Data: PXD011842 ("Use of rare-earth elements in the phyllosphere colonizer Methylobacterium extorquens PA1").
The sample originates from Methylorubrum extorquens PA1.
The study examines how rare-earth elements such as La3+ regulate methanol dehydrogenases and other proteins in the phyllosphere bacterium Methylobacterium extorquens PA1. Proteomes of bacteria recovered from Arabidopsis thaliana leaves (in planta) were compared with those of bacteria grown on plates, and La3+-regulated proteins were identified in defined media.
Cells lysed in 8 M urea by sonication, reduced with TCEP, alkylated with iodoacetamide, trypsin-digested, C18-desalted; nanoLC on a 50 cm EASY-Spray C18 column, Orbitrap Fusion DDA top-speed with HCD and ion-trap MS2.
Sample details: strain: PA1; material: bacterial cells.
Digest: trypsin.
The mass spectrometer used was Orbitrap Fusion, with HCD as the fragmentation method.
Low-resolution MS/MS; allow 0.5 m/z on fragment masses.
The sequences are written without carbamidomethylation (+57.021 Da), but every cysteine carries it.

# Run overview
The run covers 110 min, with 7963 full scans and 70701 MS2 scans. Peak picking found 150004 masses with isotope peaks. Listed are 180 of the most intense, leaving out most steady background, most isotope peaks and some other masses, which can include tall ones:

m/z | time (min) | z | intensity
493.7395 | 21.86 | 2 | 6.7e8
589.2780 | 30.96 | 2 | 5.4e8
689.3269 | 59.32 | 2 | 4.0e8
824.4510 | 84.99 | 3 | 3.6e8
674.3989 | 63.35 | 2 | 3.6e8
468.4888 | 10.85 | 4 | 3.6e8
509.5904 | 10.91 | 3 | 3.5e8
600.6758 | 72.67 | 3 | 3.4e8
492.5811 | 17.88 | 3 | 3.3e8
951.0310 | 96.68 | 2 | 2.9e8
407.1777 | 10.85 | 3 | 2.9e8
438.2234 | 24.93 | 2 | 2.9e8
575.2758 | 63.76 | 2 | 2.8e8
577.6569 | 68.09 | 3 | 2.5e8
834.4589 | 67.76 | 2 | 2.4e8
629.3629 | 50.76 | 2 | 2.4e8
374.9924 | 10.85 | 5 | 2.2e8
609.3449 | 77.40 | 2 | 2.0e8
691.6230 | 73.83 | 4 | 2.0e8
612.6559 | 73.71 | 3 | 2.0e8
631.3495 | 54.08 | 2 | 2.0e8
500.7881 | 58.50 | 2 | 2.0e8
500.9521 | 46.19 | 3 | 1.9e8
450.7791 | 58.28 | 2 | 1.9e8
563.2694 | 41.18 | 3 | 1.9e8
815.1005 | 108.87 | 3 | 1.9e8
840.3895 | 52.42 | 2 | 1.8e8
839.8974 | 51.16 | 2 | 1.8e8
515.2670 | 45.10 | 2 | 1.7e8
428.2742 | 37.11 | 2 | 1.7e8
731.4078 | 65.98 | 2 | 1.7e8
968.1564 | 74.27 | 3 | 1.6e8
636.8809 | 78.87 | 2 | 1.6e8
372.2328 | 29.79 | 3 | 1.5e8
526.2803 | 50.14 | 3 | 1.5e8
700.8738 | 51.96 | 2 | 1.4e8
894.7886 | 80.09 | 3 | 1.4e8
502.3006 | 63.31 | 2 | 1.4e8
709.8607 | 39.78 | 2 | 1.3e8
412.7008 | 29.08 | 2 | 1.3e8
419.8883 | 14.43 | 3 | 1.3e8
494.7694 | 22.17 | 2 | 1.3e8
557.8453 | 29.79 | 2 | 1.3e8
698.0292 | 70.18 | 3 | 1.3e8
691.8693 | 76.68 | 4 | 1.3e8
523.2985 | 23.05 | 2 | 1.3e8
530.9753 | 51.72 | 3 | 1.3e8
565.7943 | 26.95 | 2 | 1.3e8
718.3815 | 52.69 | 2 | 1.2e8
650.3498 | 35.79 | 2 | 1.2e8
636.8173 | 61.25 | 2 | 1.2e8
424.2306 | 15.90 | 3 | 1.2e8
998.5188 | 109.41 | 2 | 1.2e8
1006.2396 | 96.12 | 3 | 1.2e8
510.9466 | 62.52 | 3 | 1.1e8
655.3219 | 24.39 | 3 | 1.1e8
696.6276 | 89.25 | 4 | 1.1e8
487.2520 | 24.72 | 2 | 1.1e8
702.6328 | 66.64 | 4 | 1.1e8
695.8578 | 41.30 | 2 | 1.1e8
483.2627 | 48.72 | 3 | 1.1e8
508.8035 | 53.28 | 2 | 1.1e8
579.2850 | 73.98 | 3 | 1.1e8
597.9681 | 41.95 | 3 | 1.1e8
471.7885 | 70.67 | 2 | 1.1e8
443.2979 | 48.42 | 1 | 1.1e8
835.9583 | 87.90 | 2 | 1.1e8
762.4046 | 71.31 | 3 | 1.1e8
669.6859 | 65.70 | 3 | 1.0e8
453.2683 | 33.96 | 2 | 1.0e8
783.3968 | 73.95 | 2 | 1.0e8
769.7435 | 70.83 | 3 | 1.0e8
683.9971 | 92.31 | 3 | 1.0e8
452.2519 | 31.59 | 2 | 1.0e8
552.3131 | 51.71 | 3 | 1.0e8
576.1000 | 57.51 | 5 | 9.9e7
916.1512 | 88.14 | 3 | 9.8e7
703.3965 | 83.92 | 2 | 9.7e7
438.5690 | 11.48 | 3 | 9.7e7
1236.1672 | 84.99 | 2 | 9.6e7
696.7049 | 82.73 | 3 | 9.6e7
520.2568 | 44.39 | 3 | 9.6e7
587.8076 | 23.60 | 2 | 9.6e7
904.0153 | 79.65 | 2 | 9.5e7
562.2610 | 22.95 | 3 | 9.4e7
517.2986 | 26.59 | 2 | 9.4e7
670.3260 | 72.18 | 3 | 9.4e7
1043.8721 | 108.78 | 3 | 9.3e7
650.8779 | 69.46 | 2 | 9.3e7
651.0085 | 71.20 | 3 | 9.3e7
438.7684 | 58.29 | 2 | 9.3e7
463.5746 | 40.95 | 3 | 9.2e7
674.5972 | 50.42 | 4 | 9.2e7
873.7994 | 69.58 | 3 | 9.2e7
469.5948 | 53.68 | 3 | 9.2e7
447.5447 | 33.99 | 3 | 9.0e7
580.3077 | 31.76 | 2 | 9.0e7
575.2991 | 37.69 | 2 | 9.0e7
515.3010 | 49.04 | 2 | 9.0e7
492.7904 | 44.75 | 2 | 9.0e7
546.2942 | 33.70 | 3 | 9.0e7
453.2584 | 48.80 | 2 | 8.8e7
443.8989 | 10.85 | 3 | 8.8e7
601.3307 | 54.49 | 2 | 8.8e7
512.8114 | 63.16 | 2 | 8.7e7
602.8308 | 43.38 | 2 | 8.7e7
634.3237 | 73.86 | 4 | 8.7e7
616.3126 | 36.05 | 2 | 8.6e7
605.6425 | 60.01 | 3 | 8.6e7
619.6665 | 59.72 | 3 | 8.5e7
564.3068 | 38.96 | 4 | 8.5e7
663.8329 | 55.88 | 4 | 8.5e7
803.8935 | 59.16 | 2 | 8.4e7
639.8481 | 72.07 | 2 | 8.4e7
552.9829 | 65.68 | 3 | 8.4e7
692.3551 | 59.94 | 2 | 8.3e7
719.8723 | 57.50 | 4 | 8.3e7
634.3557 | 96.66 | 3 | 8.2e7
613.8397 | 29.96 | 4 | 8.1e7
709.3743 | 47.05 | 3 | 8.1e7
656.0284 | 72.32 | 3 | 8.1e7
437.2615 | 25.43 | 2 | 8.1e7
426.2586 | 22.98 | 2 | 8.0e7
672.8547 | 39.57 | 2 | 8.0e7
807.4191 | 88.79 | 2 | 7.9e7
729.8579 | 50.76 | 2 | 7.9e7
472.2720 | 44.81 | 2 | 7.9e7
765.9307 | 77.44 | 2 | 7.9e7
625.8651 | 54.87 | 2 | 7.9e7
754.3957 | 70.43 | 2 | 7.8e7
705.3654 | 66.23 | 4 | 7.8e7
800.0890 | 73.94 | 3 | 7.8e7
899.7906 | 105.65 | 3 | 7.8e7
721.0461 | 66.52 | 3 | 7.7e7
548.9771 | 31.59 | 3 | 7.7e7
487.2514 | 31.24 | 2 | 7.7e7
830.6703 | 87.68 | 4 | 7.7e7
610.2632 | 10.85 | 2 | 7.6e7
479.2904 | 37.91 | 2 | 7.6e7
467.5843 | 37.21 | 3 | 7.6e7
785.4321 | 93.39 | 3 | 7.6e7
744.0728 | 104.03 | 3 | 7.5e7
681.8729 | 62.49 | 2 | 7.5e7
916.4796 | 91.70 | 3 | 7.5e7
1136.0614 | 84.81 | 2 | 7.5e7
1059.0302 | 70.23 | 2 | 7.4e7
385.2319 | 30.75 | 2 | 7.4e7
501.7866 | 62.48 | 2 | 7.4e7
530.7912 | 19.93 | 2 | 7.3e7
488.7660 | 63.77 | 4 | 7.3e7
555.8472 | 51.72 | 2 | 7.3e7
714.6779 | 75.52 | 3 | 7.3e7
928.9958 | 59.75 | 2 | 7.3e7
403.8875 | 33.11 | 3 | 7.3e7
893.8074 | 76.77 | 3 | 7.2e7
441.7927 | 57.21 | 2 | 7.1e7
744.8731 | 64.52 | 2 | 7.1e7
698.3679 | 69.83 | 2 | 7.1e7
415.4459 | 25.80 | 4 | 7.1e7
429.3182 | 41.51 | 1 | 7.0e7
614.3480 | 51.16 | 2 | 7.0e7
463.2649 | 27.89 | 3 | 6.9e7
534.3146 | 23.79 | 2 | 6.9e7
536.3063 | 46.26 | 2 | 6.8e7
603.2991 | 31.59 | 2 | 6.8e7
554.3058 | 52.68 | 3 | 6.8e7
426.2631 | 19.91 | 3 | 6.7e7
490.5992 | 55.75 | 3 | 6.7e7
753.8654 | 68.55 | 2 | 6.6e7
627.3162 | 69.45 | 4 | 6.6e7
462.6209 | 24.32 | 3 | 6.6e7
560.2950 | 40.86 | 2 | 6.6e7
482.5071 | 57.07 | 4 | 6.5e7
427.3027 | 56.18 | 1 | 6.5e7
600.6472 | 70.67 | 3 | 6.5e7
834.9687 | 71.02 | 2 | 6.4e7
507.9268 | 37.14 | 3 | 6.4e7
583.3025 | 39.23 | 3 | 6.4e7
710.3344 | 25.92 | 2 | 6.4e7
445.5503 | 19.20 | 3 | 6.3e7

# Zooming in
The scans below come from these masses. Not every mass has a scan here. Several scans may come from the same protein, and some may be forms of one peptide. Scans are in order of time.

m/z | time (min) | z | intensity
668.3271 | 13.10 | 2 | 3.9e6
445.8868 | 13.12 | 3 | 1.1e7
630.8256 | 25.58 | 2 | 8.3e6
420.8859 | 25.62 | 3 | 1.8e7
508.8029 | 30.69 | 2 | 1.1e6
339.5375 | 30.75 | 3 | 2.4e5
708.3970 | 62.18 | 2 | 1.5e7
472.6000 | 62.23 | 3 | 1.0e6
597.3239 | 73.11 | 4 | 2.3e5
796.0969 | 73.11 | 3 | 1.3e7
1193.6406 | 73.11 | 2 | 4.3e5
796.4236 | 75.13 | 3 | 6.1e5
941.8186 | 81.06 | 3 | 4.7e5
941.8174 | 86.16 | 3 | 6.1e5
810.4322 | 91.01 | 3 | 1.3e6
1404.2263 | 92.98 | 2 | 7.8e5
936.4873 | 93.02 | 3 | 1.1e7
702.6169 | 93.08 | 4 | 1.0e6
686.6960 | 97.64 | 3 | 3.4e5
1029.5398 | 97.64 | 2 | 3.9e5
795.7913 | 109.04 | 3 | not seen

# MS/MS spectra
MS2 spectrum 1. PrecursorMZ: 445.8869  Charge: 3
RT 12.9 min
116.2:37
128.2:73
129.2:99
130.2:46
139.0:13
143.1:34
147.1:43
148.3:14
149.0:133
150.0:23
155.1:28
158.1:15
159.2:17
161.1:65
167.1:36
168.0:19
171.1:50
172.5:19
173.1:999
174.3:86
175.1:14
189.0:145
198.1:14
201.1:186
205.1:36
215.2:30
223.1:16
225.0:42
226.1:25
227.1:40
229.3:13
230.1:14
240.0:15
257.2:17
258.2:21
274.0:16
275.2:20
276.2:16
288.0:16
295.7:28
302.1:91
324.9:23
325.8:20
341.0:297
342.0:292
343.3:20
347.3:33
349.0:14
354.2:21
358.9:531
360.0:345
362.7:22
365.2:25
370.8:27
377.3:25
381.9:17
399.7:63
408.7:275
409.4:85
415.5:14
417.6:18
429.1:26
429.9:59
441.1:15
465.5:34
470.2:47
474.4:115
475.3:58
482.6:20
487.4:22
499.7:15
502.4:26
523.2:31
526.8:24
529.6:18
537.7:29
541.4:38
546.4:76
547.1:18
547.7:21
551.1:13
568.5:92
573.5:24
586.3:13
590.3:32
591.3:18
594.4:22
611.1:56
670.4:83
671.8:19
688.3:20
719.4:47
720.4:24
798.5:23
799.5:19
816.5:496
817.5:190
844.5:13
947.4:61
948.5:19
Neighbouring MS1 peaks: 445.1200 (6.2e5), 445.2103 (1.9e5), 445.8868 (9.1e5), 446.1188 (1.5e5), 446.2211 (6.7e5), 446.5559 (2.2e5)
Ion assignments:
- 147.1: y1 +K
- 347.3: y3 +AE
- 590.3: y5 +DK
- 719.4: y6 +E
- 816.5: y7 +P
- 408.7: y7++
- 947.4: y8 +M
- 474.4: y8++
- 568.5: y10++ +ST
- 201.1: b2 +TV
- 129.2: y1-H2O
- 258.2: y2-H2O
- 173.1: a2
- 720.4: y6 isotope
- 817.5: y7 isotope
- 948.5: y8 isotope
Best match: TVSTMPEDKAEK, secure
Protein: DUF2059 domain-containing protein (BK022_15545, A0A1S1NYZ1, Methylorubrum extorquens)

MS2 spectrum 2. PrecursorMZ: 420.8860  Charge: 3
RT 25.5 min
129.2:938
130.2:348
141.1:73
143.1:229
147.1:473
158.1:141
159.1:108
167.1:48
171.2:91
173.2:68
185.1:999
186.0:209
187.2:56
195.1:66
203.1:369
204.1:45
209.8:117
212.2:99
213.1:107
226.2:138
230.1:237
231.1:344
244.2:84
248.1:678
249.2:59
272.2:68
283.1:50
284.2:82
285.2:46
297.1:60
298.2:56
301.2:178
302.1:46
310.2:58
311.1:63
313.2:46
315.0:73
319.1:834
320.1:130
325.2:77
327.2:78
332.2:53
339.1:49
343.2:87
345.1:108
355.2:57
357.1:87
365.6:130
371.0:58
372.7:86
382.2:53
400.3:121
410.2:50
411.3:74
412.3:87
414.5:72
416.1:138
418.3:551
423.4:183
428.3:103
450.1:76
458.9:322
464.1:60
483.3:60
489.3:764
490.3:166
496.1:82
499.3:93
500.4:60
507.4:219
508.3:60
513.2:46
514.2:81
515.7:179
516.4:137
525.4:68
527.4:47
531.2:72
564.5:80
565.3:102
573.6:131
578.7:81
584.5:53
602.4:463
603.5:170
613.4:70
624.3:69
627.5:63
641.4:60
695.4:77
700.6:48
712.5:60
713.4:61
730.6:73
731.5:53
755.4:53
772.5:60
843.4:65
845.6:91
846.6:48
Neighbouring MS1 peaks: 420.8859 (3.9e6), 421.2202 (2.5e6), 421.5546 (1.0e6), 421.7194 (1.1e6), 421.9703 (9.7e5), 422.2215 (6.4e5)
Ion assignments:
- 147.1: y1 +K
- 248.1: y2 +T
- 319.1: y3 +A
- 418.3: y4 +V
- 209.8: y4++
- 489.3: y5 +A
- 602.4: y6 +L
- 730.6: y7 +K
- 845.6: y8 +D
- 423.4: y8++
- 458.9: y9++ +A
- 515.7: y10++ +N
- 573.6: y11++ +D
- 231.1: b2 +DD
- 345.1: b3 +N
- 416.1: b4 +A
- 531.2: b5 +D
- 843.4: b8 +KLA
- 507.4: b10++ +VA
- 230.1: y2-H2O
- 301.2: y3-H2O
- 400.3: y4-H2O
- 213.1: b2-H2O
- 514.2: b5-NH3
- 203.1: a2
- 490.3: y5 isotope
- 603.5: y6 isotope
- 846.6: y8 isotope
Best match: DDNADKLAVATK, secure
Protein: DUF2059 domain-containing protein (BK022_15545, A0A1S1NYZ1, Methylorubrum extorquens)

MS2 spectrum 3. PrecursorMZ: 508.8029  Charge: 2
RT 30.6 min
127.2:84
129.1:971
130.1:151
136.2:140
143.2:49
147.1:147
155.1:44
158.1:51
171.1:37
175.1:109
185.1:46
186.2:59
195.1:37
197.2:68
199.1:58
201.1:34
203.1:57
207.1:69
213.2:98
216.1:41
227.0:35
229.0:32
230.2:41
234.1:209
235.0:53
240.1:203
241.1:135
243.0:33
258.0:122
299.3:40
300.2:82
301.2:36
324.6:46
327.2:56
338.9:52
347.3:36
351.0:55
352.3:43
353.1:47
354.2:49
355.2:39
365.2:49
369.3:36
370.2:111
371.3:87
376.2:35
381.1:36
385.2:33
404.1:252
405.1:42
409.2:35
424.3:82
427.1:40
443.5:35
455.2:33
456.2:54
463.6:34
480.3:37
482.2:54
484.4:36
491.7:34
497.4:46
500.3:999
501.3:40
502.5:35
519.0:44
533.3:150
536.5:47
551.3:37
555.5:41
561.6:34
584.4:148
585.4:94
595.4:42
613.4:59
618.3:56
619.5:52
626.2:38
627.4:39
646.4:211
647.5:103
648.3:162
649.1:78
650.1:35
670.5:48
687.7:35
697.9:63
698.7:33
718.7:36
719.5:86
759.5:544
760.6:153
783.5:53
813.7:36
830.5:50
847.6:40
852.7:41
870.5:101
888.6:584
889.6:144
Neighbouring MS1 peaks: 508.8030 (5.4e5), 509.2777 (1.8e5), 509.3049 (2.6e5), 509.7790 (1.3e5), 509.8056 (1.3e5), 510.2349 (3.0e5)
Ion assignments:
- 147.1: y1 +K
- 234.1: y2 +S
- 347.3: y3 +L
- 404.1: y4 +G
- 533.3: y5 +E
- 646.4: y6 +L
- 759.5: y7 +L
- 888.6: y8 +E
- 258.0: b2 +KE
- 484.4: b4 +LL
- 613.4: b5 +E
- 670.5: b6 +G
- 783.5: b7 +L
- 870.5: b8 +S
- 129.1: y1-H2O
- 216.1: y2-H2O
- 240.1: b2-H2O
- 353.1: b3-H2O
- 354.2: b3-NH3
- 230.2: a2
- 405.1: y4 isotope
- 647.5: y6 isotope
- 760.6: y7 isotope
- 889.6: y8 isotope
Best match: KELLEGLSK, secure
Protein: DUF2059 domain-containing protein (BK022_15545, A0A1S1NYZ1, Methylorubrum extorquens)

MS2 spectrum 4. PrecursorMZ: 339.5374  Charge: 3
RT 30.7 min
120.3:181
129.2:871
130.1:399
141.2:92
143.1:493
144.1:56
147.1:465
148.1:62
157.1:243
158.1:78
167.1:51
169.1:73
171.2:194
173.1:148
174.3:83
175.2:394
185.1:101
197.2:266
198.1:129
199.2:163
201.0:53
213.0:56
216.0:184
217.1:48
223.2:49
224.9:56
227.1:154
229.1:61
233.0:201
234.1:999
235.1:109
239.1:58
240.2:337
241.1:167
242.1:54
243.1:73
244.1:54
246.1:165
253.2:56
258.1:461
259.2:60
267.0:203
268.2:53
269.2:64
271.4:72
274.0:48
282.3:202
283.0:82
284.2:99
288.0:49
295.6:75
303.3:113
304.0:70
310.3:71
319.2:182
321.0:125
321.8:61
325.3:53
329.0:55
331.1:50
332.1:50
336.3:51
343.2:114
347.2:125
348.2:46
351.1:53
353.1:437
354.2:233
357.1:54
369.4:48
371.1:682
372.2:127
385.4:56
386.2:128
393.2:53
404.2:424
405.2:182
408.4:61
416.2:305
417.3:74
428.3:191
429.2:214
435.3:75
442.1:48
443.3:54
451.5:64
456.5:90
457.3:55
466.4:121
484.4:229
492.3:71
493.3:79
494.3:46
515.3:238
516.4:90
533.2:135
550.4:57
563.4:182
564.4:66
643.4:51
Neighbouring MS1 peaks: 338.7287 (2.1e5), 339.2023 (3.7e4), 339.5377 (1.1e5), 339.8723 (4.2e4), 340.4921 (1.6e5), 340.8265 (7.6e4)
Same neutral mass as scan 3, at another charge and at about the same time. The peaks in common include scan 3's b2, b4, y1, y2, y3, y4 and y5.
Ion assignments:
- 147.1: y1 +K
- 234.1: y2 +S
- 347.2: y3 +L
- 404.2: y4 +G
- 533.2: y5 +E
- 258.1: b2 +KE
- 371.1: b3 +L
- 484.4: b4 +L
- 240.2: b2-H2O
- 343.2: a3
- 372.2: b3 isotope
Best match: KELLEGLSK, secure
Protein: DUF2059 domain-containing protein (BK022_15545, A0A1S1NYZ1, Methylorubrum extorquens)

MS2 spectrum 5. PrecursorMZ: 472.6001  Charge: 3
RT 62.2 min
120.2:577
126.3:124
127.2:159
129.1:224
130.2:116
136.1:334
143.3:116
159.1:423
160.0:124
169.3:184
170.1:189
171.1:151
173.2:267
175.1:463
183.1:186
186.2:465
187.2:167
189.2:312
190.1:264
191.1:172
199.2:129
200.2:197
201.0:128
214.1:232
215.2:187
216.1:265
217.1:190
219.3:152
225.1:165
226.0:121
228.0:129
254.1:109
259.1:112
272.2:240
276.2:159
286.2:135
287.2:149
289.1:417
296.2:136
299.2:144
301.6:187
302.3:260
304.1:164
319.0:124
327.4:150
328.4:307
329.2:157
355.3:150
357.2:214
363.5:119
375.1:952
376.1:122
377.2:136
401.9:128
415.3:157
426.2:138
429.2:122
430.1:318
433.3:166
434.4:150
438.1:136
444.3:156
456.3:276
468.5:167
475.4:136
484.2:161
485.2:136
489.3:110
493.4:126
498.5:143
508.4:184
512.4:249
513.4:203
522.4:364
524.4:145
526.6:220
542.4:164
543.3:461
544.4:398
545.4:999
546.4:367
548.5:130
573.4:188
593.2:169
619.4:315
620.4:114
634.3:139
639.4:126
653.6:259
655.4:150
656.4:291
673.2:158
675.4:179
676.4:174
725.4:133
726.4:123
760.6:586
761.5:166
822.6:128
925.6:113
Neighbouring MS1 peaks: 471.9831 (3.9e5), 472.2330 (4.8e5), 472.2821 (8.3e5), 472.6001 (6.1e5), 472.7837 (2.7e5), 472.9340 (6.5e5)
Ion assignments:
- 175.1: y1 +R
- 276.2: y2 +T
- 375.1: y3 +V
- 545.4: y5 +AV
- 760.6: y7 +SQ
- 430.1: b4
- 543.3: b5 +L
- 189.2: a2
- 328.4: b6++ or y6-H2O++
- 376.1: y3 isotope
- 546.4: y5 isotope
- 761.5: y7 isotope
Best match: SEVNLLSQAVVTR, secure
Protein: DUF2059 domain-containing protein (BK022_15545, A0A1S1NYZ1, Methylorubrum extorquens)

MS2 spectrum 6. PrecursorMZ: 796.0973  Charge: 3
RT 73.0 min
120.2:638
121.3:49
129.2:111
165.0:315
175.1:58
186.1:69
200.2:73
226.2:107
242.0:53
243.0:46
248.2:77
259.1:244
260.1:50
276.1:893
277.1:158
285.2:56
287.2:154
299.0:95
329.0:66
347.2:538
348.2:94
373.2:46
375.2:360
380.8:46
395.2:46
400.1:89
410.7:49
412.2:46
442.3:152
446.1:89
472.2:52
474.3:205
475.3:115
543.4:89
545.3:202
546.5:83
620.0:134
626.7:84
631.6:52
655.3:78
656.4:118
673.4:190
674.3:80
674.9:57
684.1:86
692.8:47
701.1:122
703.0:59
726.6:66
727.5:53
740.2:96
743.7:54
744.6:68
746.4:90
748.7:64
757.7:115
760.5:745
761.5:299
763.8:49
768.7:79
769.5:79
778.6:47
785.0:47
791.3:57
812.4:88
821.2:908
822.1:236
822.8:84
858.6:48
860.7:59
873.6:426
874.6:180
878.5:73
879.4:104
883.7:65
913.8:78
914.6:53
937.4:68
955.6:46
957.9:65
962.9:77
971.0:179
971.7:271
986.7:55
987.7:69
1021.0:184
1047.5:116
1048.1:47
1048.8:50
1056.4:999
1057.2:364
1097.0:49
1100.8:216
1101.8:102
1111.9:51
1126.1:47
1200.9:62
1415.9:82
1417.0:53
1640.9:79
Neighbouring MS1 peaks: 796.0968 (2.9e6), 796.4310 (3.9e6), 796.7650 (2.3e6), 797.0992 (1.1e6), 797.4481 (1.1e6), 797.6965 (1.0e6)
Compared with scan 5, the neutral mass is about 970.49 Da heavier. The peaks in common include scan 5's y1, y3, y5 and y7.
Ion assignments:
- 175.1: y1 +R
- 375.2: y3 +VT
- 474.3: y4 +V
- 545.3: y5 +A
- 673.4: y6 +Q
- 760.5: y7 +S
- 380.8: y7++
- 873.6: y8 +L
- 986.7: y9 +L
- 1100.8: y10 +N
- 1415.9: y13 +SEV
- 1640.9: y15 +PK
- 821.2: y15++
- 878.5: y16++ +D
- 971.0: y18++ +NA
- 1021.0: y19++ +V
- 347.2: b3 +FQA
- 446.1: b4 +V
- 746.4: b7 +NAD
- 701.1: b13++
- 757.7: b14++ +L
- 655.3: y6-H2O
- 543.4: b5-NH3
- 248.2: a2
- 259.1: b2-NH3 or y2-NH3
- 276.1: y2 or b2
- 1056.4: y20++ or b20++
- 120.2: immonium F
- 546.5: y5 isotope
- 674.3: y6 isotope
- 761.5: y7 isotope
- 874.6: y8 isotope
- 1101.8: y10 isotope
- 1417.0: y13 isotope
Best match: FQAVNADPKSEVNLLSQAVVTR, secure
Protein: DUF2059 domain-containing protein (BK022_15545, A0A1S1NYZ1, Methylorubrum extorquens)

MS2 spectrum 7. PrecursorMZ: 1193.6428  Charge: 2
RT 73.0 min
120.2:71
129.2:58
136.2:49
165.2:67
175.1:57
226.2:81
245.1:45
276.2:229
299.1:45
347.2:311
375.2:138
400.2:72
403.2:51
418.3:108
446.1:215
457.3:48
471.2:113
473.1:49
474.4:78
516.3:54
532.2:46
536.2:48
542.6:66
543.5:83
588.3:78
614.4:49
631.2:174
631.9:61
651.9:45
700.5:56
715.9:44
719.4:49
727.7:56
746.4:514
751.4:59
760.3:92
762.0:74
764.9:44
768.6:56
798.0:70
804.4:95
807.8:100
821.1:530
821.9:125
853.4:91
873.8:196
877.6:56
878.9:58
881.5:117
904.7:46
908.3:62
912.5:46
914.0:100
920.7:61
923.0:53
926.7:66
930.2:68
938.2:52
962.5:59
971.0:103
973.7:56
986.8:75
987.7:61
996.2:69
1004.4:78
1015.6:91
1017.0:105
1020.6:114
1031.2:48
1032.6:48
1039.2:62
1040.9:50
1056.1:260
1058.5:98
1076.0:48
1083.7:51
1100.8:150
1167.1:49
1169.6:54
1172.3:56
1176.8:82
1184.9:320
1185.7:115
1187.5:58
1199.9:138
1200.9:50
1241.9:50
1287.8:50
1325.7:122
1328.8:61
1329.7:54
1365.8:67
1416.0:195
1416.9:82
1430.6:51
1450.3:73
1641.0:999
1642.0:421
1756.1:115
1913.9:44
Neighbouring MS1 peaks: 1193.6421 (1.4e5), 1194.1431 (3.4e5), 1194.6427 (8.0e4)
Same neutral mass as scan 6, at another charge and at about the same time. The peaks in common include scan 6's y8, y9, y10, y13, y15, y15++, y18++ and y19++.
Ion assignments:
- 175.1: y1 +R
- 375.2: y3 +VT
- 474.4: y4 +V
- 760.3: y7 +SQA
- 873.8: y8 +L
- 986.8: y9 +L
- 1100.8: y10 +N
- 1199.9: y11 +V
- 1328.8: y12 +E
- 1416.0: y13 +S
- 1641.0: y15 +PK
- 821.1: y15++
- 1756.1: y16 +D
- 914.0: y17++ +A
- 971.0: y18++ +N
- 1020.6: y19++ +V
- 347.2: b3 +FQA
- 446.1: b4 +V
- 631.2: b6 +NA
- 746.4: b7 +D
- 1058.5: b10 +PKS
- 1187.5: b11 +E
- 457.3: y4-NH3
- 1083.7: y10-NH3
- 543.5: b5-NH3
- 614.4: b6-NH3
- 1169.6: b11-H2O
- 418.3: a4
- 532.2: a5
- 276.2: y2 or b2
- 1056.1: y20++ or b20++
- 1184.9: parent-H2O++
- 1200.9: y11 isotope
- 1329.7: y12 isotope
- 1416.9: y13 isotope
- 1642.0: y15 isotope
Best match: FQAVNADPKSEVNLLSQAVVTR, secure
Protein: DUF2059 domain-containing protein (BK022_15545, A0A1S1NYZ1, Methylorubrum extorquens)

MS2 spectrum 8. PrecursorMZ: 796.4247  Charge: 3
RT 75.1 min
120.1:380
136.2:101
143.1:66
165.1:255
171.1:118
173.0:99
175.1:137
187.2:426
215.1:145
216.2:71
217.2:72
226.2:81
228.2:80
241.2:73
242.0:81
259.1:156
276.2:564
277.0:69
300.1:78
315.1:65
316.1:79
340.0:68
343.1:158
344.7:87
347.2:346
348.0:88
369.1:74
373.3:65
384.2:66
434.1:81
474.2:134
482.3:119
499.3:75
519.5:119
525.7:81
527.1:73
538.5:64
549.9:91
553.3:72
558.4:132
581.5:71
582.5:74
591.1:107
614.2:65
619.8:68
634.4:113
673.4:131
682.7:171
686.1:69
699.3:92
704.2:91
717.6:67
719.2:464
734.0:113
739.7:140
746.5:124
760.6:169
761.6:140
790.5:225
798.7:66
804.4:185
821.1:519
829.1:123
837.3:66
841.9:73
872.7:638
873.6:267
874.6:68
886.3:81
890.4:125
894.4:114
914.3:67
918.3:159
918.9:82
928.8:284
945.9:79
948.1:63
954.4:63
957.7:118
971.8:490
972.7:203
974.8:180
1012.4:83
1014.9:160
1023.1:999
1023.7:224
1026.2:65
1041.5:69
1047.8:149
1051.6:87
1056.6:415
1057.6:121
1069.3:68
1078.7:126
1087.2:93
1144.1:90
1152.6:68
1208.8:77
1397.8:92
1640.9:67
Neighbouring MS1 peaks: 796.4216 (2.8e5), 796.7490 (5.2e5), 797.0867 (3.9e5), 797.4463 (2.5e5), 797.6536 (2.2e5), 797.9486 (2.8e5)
Against scan 7, this peptide measures about 0.98 Da heavier. Recurring here: scan 7's b3, y1, y4, y7, y15, y15++ and y17++.
Ion assignments:
- 175.1: y1 +R
- 474.2: y4 +VVT
- 673.4: y6 +QA
- 760.6: y7 +S
- 1640.9: y15
- 821.1: y15++
- 914.3: y17++ +AD
- 971.8: y18++ +N[+0.9840]
- 347.2: b3 +FQA
- 957.7: b18++
- 954.4: b9-H2O
- 1041.5: b10-H2O
- 259.1: b2-NH3 or y2-NH3
- 276.2: y2 or b2
- 1047.8: b20-H2O++ or y20-H2O++
- 1056.6: y20++ or b20++
- 790.5: parent-H2O+++
- 120.1: immonium F
Best match: FQAVN[+0.9840]ADPKSEVNLLSQAVVTR, favoured; or FQAVNADPKSEVN[+0.9840]LLSQAVVTR, outside chance
Protein: DUF2059 domain-containing protein (BK022_15545, A0A1S1NYZ1, Methylorubrum extorquens)

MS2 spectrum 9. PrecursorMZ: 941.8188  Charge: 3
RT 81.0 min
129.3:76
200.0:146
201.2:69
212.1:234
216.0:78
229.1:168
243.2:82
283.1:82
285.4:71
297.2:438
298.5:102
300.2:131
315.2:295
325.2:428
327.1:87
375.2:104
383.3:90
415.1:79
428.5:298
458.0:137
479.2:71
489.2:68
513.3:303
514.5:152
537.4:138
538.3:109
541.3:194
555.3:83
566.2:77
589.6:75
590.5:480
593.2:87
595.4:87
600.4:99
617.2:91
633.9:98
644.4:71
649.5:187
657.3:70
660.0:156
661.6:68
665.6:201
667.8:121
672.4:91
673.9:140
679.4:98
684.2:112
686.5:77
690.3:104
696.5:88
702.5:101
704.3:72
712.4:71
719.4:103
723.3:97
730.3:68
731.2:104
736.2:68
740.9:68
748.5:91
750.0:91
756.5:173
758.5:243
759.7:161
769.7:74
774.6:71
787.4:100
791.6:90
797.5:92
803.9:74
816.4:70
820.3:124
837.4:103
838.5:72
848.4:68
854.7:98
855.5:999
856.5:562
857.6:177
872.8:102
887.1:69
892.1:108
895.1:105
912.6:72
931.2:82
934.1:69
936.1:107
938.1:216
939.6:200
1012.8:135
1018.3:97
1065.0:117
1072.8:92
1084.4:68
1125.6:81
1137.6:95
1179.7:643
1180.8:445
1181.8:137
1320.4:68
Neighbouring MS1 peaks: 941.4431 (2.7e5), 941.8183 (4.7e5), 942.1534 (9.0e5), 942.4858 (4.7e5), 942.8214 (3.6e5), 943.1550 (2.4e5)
Ion assignments:
- 315.2: y3 +PAK
- 513.3: y5 +PT
- 644.4: y6 +M
- 758.5: y8 +GG
- 855.5: y9 +P
- 428.5: y9++
- 1179.7: y13
- 590.5: y13++
- 934.1: y21++
- 702.5: b6
- 297.2: y3-H2O
- 939.6: b9-H2O
- 750.0: b15-H2O++
- 787.4: b16++ or a7
- 797.5: y18++ or b7-H2O
- 936.1: parent-H2O+++
- 856.5: y9 isotope
- 1180.8: y13 isotope
Best match: LLNM[+15.9949]LTLAAASDQTGGAPGGLPGGMPTPAK, probable
Protein: DUF2059 domain-containing protein (BK022_15545, A0A1S1NYZ1, Methylorubrum extorquens)

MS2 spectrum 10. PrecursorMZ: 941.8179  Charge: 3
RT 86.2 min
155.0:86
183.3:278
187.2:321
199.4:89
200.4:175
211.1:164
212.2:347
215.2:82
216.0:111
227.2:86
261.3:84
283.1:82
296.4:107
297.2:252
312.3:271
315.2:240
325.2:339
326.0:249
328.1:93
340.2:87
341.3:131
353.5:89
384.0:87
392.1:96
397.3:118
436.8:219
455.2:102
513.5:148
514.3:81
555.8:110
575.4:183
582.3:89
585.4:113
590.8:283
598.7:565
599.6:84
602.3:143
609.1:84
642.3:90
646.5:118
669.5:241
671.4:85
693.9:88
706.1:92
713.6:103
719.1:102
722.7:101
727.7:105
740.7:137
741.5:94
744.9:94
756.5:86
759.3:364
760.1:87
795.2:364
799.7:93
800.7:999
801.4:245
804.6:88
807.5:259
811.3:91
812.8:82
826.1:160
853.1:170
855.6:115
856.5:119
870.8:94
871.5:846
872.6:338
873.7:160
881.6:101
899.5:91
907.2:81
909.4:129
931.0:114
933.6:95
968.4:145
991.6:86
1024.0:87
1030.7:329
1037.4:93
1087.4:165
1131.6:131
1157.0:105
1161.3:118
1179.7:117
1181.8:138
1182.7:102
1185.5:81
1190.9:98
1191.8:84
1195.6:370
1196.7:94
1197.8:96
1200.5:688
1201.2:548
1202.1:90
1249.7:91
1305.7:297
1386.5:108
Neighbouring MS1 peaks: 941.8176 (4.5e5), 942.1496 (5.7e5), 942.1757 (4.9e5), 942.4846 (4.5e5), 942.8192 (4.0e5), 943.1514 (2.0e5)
Ion assignments:
- 315.2: y3 +PAK
- 513.5: y5 +PT
- 871.5: y9
- 1195.6: y13
- 227.2: b2 +LL
- 341.3: b3 +N
- 585.4: b5 +ML
- 642.3: y6-H2O
- 455.2: b4-NH3
- 872.6: y9 isotope
- 1196.7: y13 isotope
Best match: LLNMLTLAAASDQTGGAPGGLPGGM[+15.9949]PTPAK, probable
Protein: DUF2059 domain-containing protein (BK022_15545, A0A1S1NYZ1, Methylorubrum extorquens)

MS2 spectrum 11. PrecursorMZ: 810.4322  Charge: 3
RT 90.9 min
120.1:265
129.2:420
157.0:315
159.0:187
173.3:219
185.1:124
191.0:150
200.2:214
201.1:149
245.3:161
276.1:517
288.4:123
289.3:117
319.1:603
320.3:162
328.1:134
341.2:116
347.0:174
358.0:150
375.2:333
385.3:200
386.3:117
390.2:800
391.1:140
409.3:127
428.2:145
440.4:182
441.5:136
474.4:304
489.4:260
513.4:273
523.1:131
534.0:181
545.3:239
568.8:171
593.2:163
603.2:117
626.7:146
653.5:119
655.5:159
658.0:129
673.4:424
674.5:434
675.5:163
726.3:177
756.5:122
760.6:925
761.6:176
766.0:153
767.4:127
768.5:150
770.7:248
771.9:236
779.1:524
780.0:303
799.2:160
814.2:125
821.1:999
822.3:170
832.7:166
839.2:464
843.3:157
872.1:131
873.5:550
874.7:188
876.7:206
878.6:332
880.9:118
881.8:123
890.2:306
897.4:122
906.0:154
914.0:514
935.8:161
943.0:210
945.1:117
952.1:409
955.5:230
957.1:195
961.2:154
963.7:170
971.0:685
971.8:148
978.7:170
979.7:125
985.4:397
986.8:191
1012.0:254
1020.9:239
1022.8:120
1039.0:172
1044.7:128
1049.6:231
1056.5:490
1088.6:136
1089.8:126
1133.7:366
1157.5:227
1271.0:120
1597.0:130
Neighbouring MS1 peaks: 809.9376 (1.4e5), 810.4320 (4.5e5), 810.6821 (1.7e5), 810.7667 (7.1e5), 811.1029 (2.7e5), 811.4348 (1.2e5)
Compared with scan 7, the neutral mass is about 43.00 Da heavier. Shared peaks include scan 7's y3, y4, y7, y8, y15++, y17++ and y18++. Shifted by that mass: that scan's b3 to 390.2, b6 to 674.5.
Ion assignments:
- 276.1: y2 +TR
- 375.2: y3 +V
- 474.4: y4 +V
- 545.3: y5 +A
- 673.4: y6 +Q
- 760.6: y7 +S
- 873.5: y8 +L
- 821.1: y15++
- 878.6: y16++ +D
- 914.0: y17++ +A
- 971.0: y18++ +N
- 1056.5: y20++ +AV
- 319.1: b2 +[+43.0058]-FQ
- 390.2: b3 +A
- 603.2: b5 +VN
- 674.5: b6 +A
- 779.1: b14++
- 943.0: b17++ +LSQ
- 978.7: b18++ +A
- 120.1: immonium F
- 391.1: b3 isotope
- 675.5: b6 isotope
- 761.6: y7 isotope
- 874.7: y8 isotope
Best match: [+43.0058]-FQAVNADPKSEVNLLSQAVVTR, probable
Protein: DUF2059 domain-containing protein (BK022_15545, A0A1S1NYZ1, Methylorubrum extorquens)

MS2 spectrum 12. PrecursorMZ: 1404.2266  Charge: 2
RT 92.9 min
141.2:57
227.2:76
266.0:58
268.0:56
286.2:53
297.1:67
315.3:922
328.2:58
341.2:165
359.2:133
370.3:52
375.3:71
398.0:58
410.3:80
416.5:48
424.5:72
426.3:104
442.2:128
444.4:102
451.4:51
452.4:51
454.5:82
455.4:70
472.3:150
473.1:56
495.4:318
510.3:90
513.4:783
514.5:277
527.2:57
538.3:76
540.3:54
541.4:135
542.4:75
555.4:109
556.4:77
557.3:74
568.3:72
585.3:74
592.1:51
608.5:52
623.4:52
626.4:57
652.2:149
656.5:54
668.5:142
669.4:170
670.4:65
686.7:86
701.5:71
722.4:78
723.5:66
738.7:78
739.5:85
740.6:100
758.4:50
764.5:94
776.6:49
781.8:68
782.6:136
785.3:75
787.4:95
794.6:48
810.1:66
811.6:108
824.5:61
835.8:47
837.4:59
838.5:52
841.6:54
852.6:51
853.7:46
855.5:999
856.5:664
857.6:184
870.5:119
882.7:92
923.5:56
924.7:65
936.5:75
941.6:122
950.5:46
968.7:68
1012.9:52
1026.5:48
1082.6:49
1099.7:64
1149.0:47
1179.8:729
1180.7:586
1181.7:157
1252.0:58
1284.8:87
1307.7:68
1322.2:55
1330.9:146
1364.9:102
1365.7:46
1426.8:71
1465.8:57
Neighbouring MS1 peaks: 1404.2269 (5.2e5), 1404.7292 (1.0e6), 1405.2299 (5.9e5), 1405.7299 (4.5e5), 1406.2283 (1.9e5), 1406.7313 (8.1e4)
Against scan 10, the neutral mass is about 15.99 Da lighter. The peaks in common include that scan's b2, b3, b5, y3 and y5. Moved by the same mass: scan 10's y9 to 855.5, y13 to 1179.8.
Ion assignments:
- 315.3: y3 +PAK
- 513.4: y5 +PT
- 701.5: y7 +GM
- 758.4: y8 +G
- 855.5: y9 +P
- 968.7: y10 +L
- 1179.8: y13 +PGG
- 1307.7: y15 +GA
- 1364.9: y16 +G
- 1465.8: y17 +T
- 227.2: b2 +LL
- 341.2: b3 +N
- 472.3: b4 +M
- 585.3: b5 +L
- 870.5: b8 +TLA
- 941.6: b9 +A
- 1099.7: b11 +AS
- 495.4: y5-H2O
- 626.4: y6-H2O
- 837.4: y9-H2O
- 568.3: b5-NH3
- 668.5: b6-H2O
- 669.4: b6-NH3
- 782.6: b7-NH3
- 852.6: b8-H2O
- 923.5: b9-H2O
- 924.7: b9-NH3
- 1426.8: b14-NH3
- 444.4: a4
- 514.5: y5 isotope
- 670.4: b6-NH3 isotope
- 856.5: y9 isotope
- 1180.7: y13 isotope
- 1365.7: y16 isotope
Best match: LLNMLTLAAASDQTGGAPGGLPGGMPTPAK, secure
Protein: DUF2059 domain-containing protein (BK022_15545, A0A1S1NYZ1, Methylorubrum extorquens)

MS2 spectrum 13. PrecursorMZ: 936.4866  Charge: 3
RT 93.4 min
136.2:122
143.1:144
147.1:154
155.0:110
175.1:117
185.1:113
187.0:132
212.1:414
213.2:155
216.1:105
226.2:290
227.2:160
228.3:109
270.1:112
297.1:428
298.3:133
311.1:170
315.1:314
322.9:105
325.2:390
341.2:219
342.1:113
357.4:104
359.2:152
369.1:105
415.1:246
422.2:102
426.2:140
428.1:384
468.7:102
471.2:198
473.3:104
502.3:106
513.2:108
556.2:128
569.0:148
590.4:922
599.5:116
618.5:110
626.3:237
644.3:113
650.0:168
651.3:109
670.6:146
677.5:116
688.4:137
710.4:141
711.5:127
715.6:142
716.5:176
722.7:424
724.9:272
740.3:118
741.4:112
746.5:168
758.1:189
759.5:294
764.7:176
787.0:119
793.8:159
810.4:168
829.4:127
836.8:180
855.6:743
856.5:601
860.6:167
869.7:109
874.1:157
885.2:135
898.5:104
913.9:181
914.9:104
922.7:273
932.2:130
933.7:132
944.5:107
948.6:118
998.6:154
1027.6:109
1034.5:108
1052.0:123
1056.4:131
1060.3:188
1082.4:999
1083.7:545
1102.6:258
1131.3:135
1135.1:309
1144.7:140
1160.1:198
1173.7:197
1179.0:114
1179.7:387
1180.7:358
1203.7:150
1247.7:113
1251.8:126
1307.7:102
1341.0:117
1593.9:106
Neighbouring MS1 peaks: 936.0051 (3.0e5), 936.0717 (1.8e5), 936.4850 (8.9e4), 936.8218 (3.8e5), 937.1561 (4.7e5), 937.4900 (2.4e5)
The same neutral mass as scan 12, in a different charge state and at about the same time. Shared peaks include that scan's b3, y3, y5, y13 and y15.
Ion assignments:
- 147.1: y1 +K
- 315.1: y3 +PA
- 513.2: y5 +PT
- 644.3: y6 +M
- 322.9: y6++
- 428.1: y9++ +PGG
- 1082.4: y12 +GGL
- 1179.7: y13 +P
- 590.4: y13++
- 1307.7: y15 +GA
- 1593.9: y18 +QTG
- 898.5: y20++ +SD
- 341.2: b3 +LLN
- 297.1: y3-H2O
- 740.3: y8-H2O
- 626.3: y6-H2O or y14++
- 1180.7: y13 isotope
Best match: LLNMLTLAAASDQTGGAPGGLPGGMPTPAK, secure
Protein: DUF2059 domain-containing protein (BK022_15545, A0A1S1NYZ1, Methylorubrum extorquens)

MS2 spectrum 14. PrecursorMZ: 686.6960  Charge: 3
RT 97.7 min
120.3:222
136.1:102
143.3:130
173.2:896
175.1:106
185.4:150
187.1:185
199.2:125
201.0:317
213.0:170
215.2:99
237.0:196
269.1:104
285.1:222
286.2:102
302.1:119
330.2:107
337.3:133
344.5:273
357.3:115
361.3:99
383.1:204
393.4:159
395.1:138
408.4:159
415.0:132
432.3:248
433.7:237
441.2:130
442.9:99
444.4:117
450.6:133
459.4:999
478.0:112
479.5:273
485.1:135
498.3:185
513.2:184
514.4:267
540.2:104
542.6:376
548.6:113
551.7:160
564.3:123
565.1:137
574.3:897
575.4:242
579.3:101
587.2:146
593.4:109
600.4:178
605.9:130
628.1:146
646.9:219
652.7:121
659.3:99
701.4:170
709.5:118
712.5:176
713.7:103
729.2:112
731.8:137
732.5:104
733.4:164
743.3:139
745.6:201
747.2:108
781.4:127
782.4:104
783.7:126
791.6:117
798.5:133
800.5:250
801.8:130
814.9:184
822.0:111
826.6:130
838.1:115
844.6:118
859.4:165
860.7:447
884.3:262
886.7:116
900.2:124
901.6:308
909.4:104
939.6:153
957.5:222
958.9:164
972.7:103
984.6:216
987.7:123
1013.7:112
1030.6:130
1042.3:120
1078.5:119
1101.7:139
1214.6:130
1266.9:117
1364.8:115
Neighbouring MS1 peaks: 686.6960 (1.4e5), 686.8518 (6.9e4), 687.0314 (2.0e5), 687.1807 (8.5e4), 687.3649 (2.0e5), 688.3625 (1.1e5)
Ion assignments:
- 175.1: y1 +R
- 459.4: y4 +GQV
- 574.3: y5 +D
- 800.5: y7 +LL
- 901.6: y8 +T
- 1030.6: y9 +E
- 1101.7: y10 +A
- 1214.6: y11 +L
- 659.3: b6
- 957.5: b10
- 479.5: b10++
- 579.3: b12++ +AE
- 542.6: y10-H2O++
- 791.6: b16-H2O++
- 173.2: a2
- 575.4: y5 isotope
Best match: TVSLEEAGGLAETLLDGQVR, secure
Protein: Quinone oxidoreductase, YhdH/YhfP family (Mchl_4187, B7L159, Methylorubrum extorquens)

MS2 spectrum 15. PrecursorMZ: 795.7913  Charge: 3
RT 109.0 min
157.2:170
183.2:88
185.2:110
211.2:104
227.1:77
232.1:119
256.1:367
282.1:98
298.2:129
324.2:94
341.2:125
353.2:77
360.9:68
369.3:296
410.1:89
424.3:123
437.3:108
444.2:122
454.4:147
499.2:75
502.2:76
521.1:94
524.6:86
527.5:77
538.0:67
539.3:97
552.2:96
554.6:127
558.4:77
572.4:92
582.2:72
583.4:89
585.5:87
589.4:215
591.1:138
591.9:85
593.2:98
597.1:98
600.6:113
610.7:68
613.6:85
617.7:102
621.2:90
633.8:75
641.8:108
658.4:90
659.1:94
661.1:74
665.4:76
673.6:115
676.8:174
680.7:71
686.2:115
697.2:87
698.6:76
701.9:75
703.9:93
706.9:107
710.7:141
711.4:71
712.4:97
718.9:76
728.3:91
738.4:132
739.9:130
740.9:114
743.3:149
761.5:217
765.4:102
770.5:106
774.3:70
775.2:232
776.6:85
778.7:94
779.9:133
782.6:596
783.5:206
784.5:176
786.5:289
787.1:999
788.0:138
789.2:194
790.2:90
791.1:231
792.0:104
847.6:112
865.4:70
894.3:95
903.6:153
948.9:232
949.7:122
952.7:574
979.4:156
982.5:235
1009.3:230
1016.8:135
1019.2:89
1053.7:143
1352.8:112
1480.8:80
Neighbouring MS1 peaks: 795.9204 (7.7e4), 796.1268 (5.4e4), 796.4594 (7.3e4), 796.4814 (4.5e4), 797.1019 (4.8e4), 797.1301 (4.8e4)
Ion assignments:
- 572.4: y5
- 982.5: y8 +WSH
- 1053.7: y9 +A
- 527.5: y9++
- 1352.8: y11 +WI
- 676.8: y11++
- 712.4: y12++ +A
- 1480.8: y13 +G
- 776.6: y14++ +A
- 847.6: y16++ +AA
- 952.7: y18++ +PL
- 1009.3: y19++ +L
- 185.2: b2 +AL
- 256.1: b3 +A
- 369.3: b4 +L
- 610.7: b13++
- 157.2: a2 or y1-H2O
Best match: ALALLPLAAAGAWIAWSHLGLNR, secure
Protein: Alpha/beta fold hydrolase (KEC54_23905, A0AAX3WEM2, Methylorubrum extorquens)

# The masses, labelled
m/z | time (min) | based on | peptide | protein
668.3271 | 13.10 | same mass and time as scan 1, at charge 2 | TVSTMPEDKAEK | DUF2059 domain-containing protein (A0A1S1NYZ1)
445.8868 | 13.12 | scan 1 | TVSTMPEDKAEK | DUF2059 domain-containing protein (A0A1S1NYZ1)
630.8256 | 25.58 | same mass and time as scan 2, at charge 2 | DDNADKLAVATK | DUF2059 domain-containing protein (A0A1S1NYZ1)
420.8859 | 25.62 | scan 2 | DDNADKLAVATK | DUF2059 domain-containing protein (A0A1S1NYZ1)
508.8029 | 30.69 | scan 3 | KELLEGLSK | DUF2059 domain-containing protein (A0A1S1NYZ1)
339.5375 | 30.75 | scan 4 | KELLEGLSK | DUF2059 domain-containing protein (A0A1S1NYZ1)
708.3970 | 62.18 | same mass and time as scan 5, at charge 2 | SEVNLLSQAVVTR | DUF2059 domain-containing protein (A0A1S1NYZ1)
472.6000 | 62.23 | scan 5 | SEVNLLSQAVVTR | DUF2059 domain-containing protein (A0A1S1NYZ1)
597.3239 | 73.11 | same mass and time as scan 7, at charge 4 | FQAVNADPKSEVNLLSQAVVTR | DUF2059 domain-containing protein (A0A1S1NYZ1)
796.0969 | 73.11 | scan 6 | FQAVNADPKSEVNLLSQAVVTR | DUF2059 domain-containing protein (A0A1S1NYZ1)
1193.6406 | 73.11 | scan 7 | FQAVNADPKSEVNLLSQAVVTR | DUF2059 domain-containing protein (A0A1S1NYZ1)
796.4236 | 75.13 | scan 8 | FQAVN[+0.9840]ADPKSEVNLLSQAVVTR (site uncertain) | DUF2059 domain-containing protein (A0A1S1NYZ1)
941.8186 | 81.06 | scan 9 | LLNM[+15.9949]LTLAAASDQTGGAPGGLPGGMPTPAK | DUF2059 domain-containing protein (A0A1S1NYZ1)
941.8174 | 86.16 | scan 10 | LLNMLTLAAASDQTGGAPGGLPGGM[+15.9949]PTPAK | DUF2059 domain-containing protein (A0A1S1NYZ1)
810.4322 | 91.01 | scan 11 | [+43.0058]-FQAVNADPKSEVNLLSQAVVTR | DUF2059 domain-containing protein (A0A1S1NYZ1)
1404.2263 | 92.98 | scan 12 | LLNMLTLAAASDQTGGAPGGLPGGMPTPAK | DUF2059 domain-containing protein (A0A1S1NYZ1)
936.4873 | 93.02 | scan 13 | LLNMLTLAAASDQTGGAPGGLPGGMPTPAK | DUF2059 domain-containing protein (A0A1S1NYZ1)
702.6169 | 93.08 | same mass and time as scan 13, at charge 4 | LLNMLTLAAASDQTGGAPGGLPGGMPTPAK | DUF2059 domain-containing protein (A0A1S1NYZ1)
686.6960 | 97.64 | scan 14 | TVSLEEAGGLAETLLDGQVR | Quinone oxidoreductase, YhdH/YhfP family (B7L159)
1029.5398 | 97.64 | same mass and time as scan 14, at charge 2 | TVSLEEAGGLAETLLDGQVR | Quinone oxidoreductase, YhdH/YhfP family (B7L159)
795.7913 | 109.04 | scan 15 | ALALLPLAAAGAWIAWSHLGLNR | Alpha/beta fold hydrolase (A0AAX3WEM2)

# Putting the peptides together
- Scans 1, 2, 3, 4, 5, 6, 7, 8, 9, 10, 11, 12 and 13: 6 peptides of DUF2059 domain-containing protein (BK022_15545, A0A1S1NYZ1, Methylorubrum extorquens). These scans cover residues 23-34, 55-66, 80-88 and 114-165 of its 165 residues.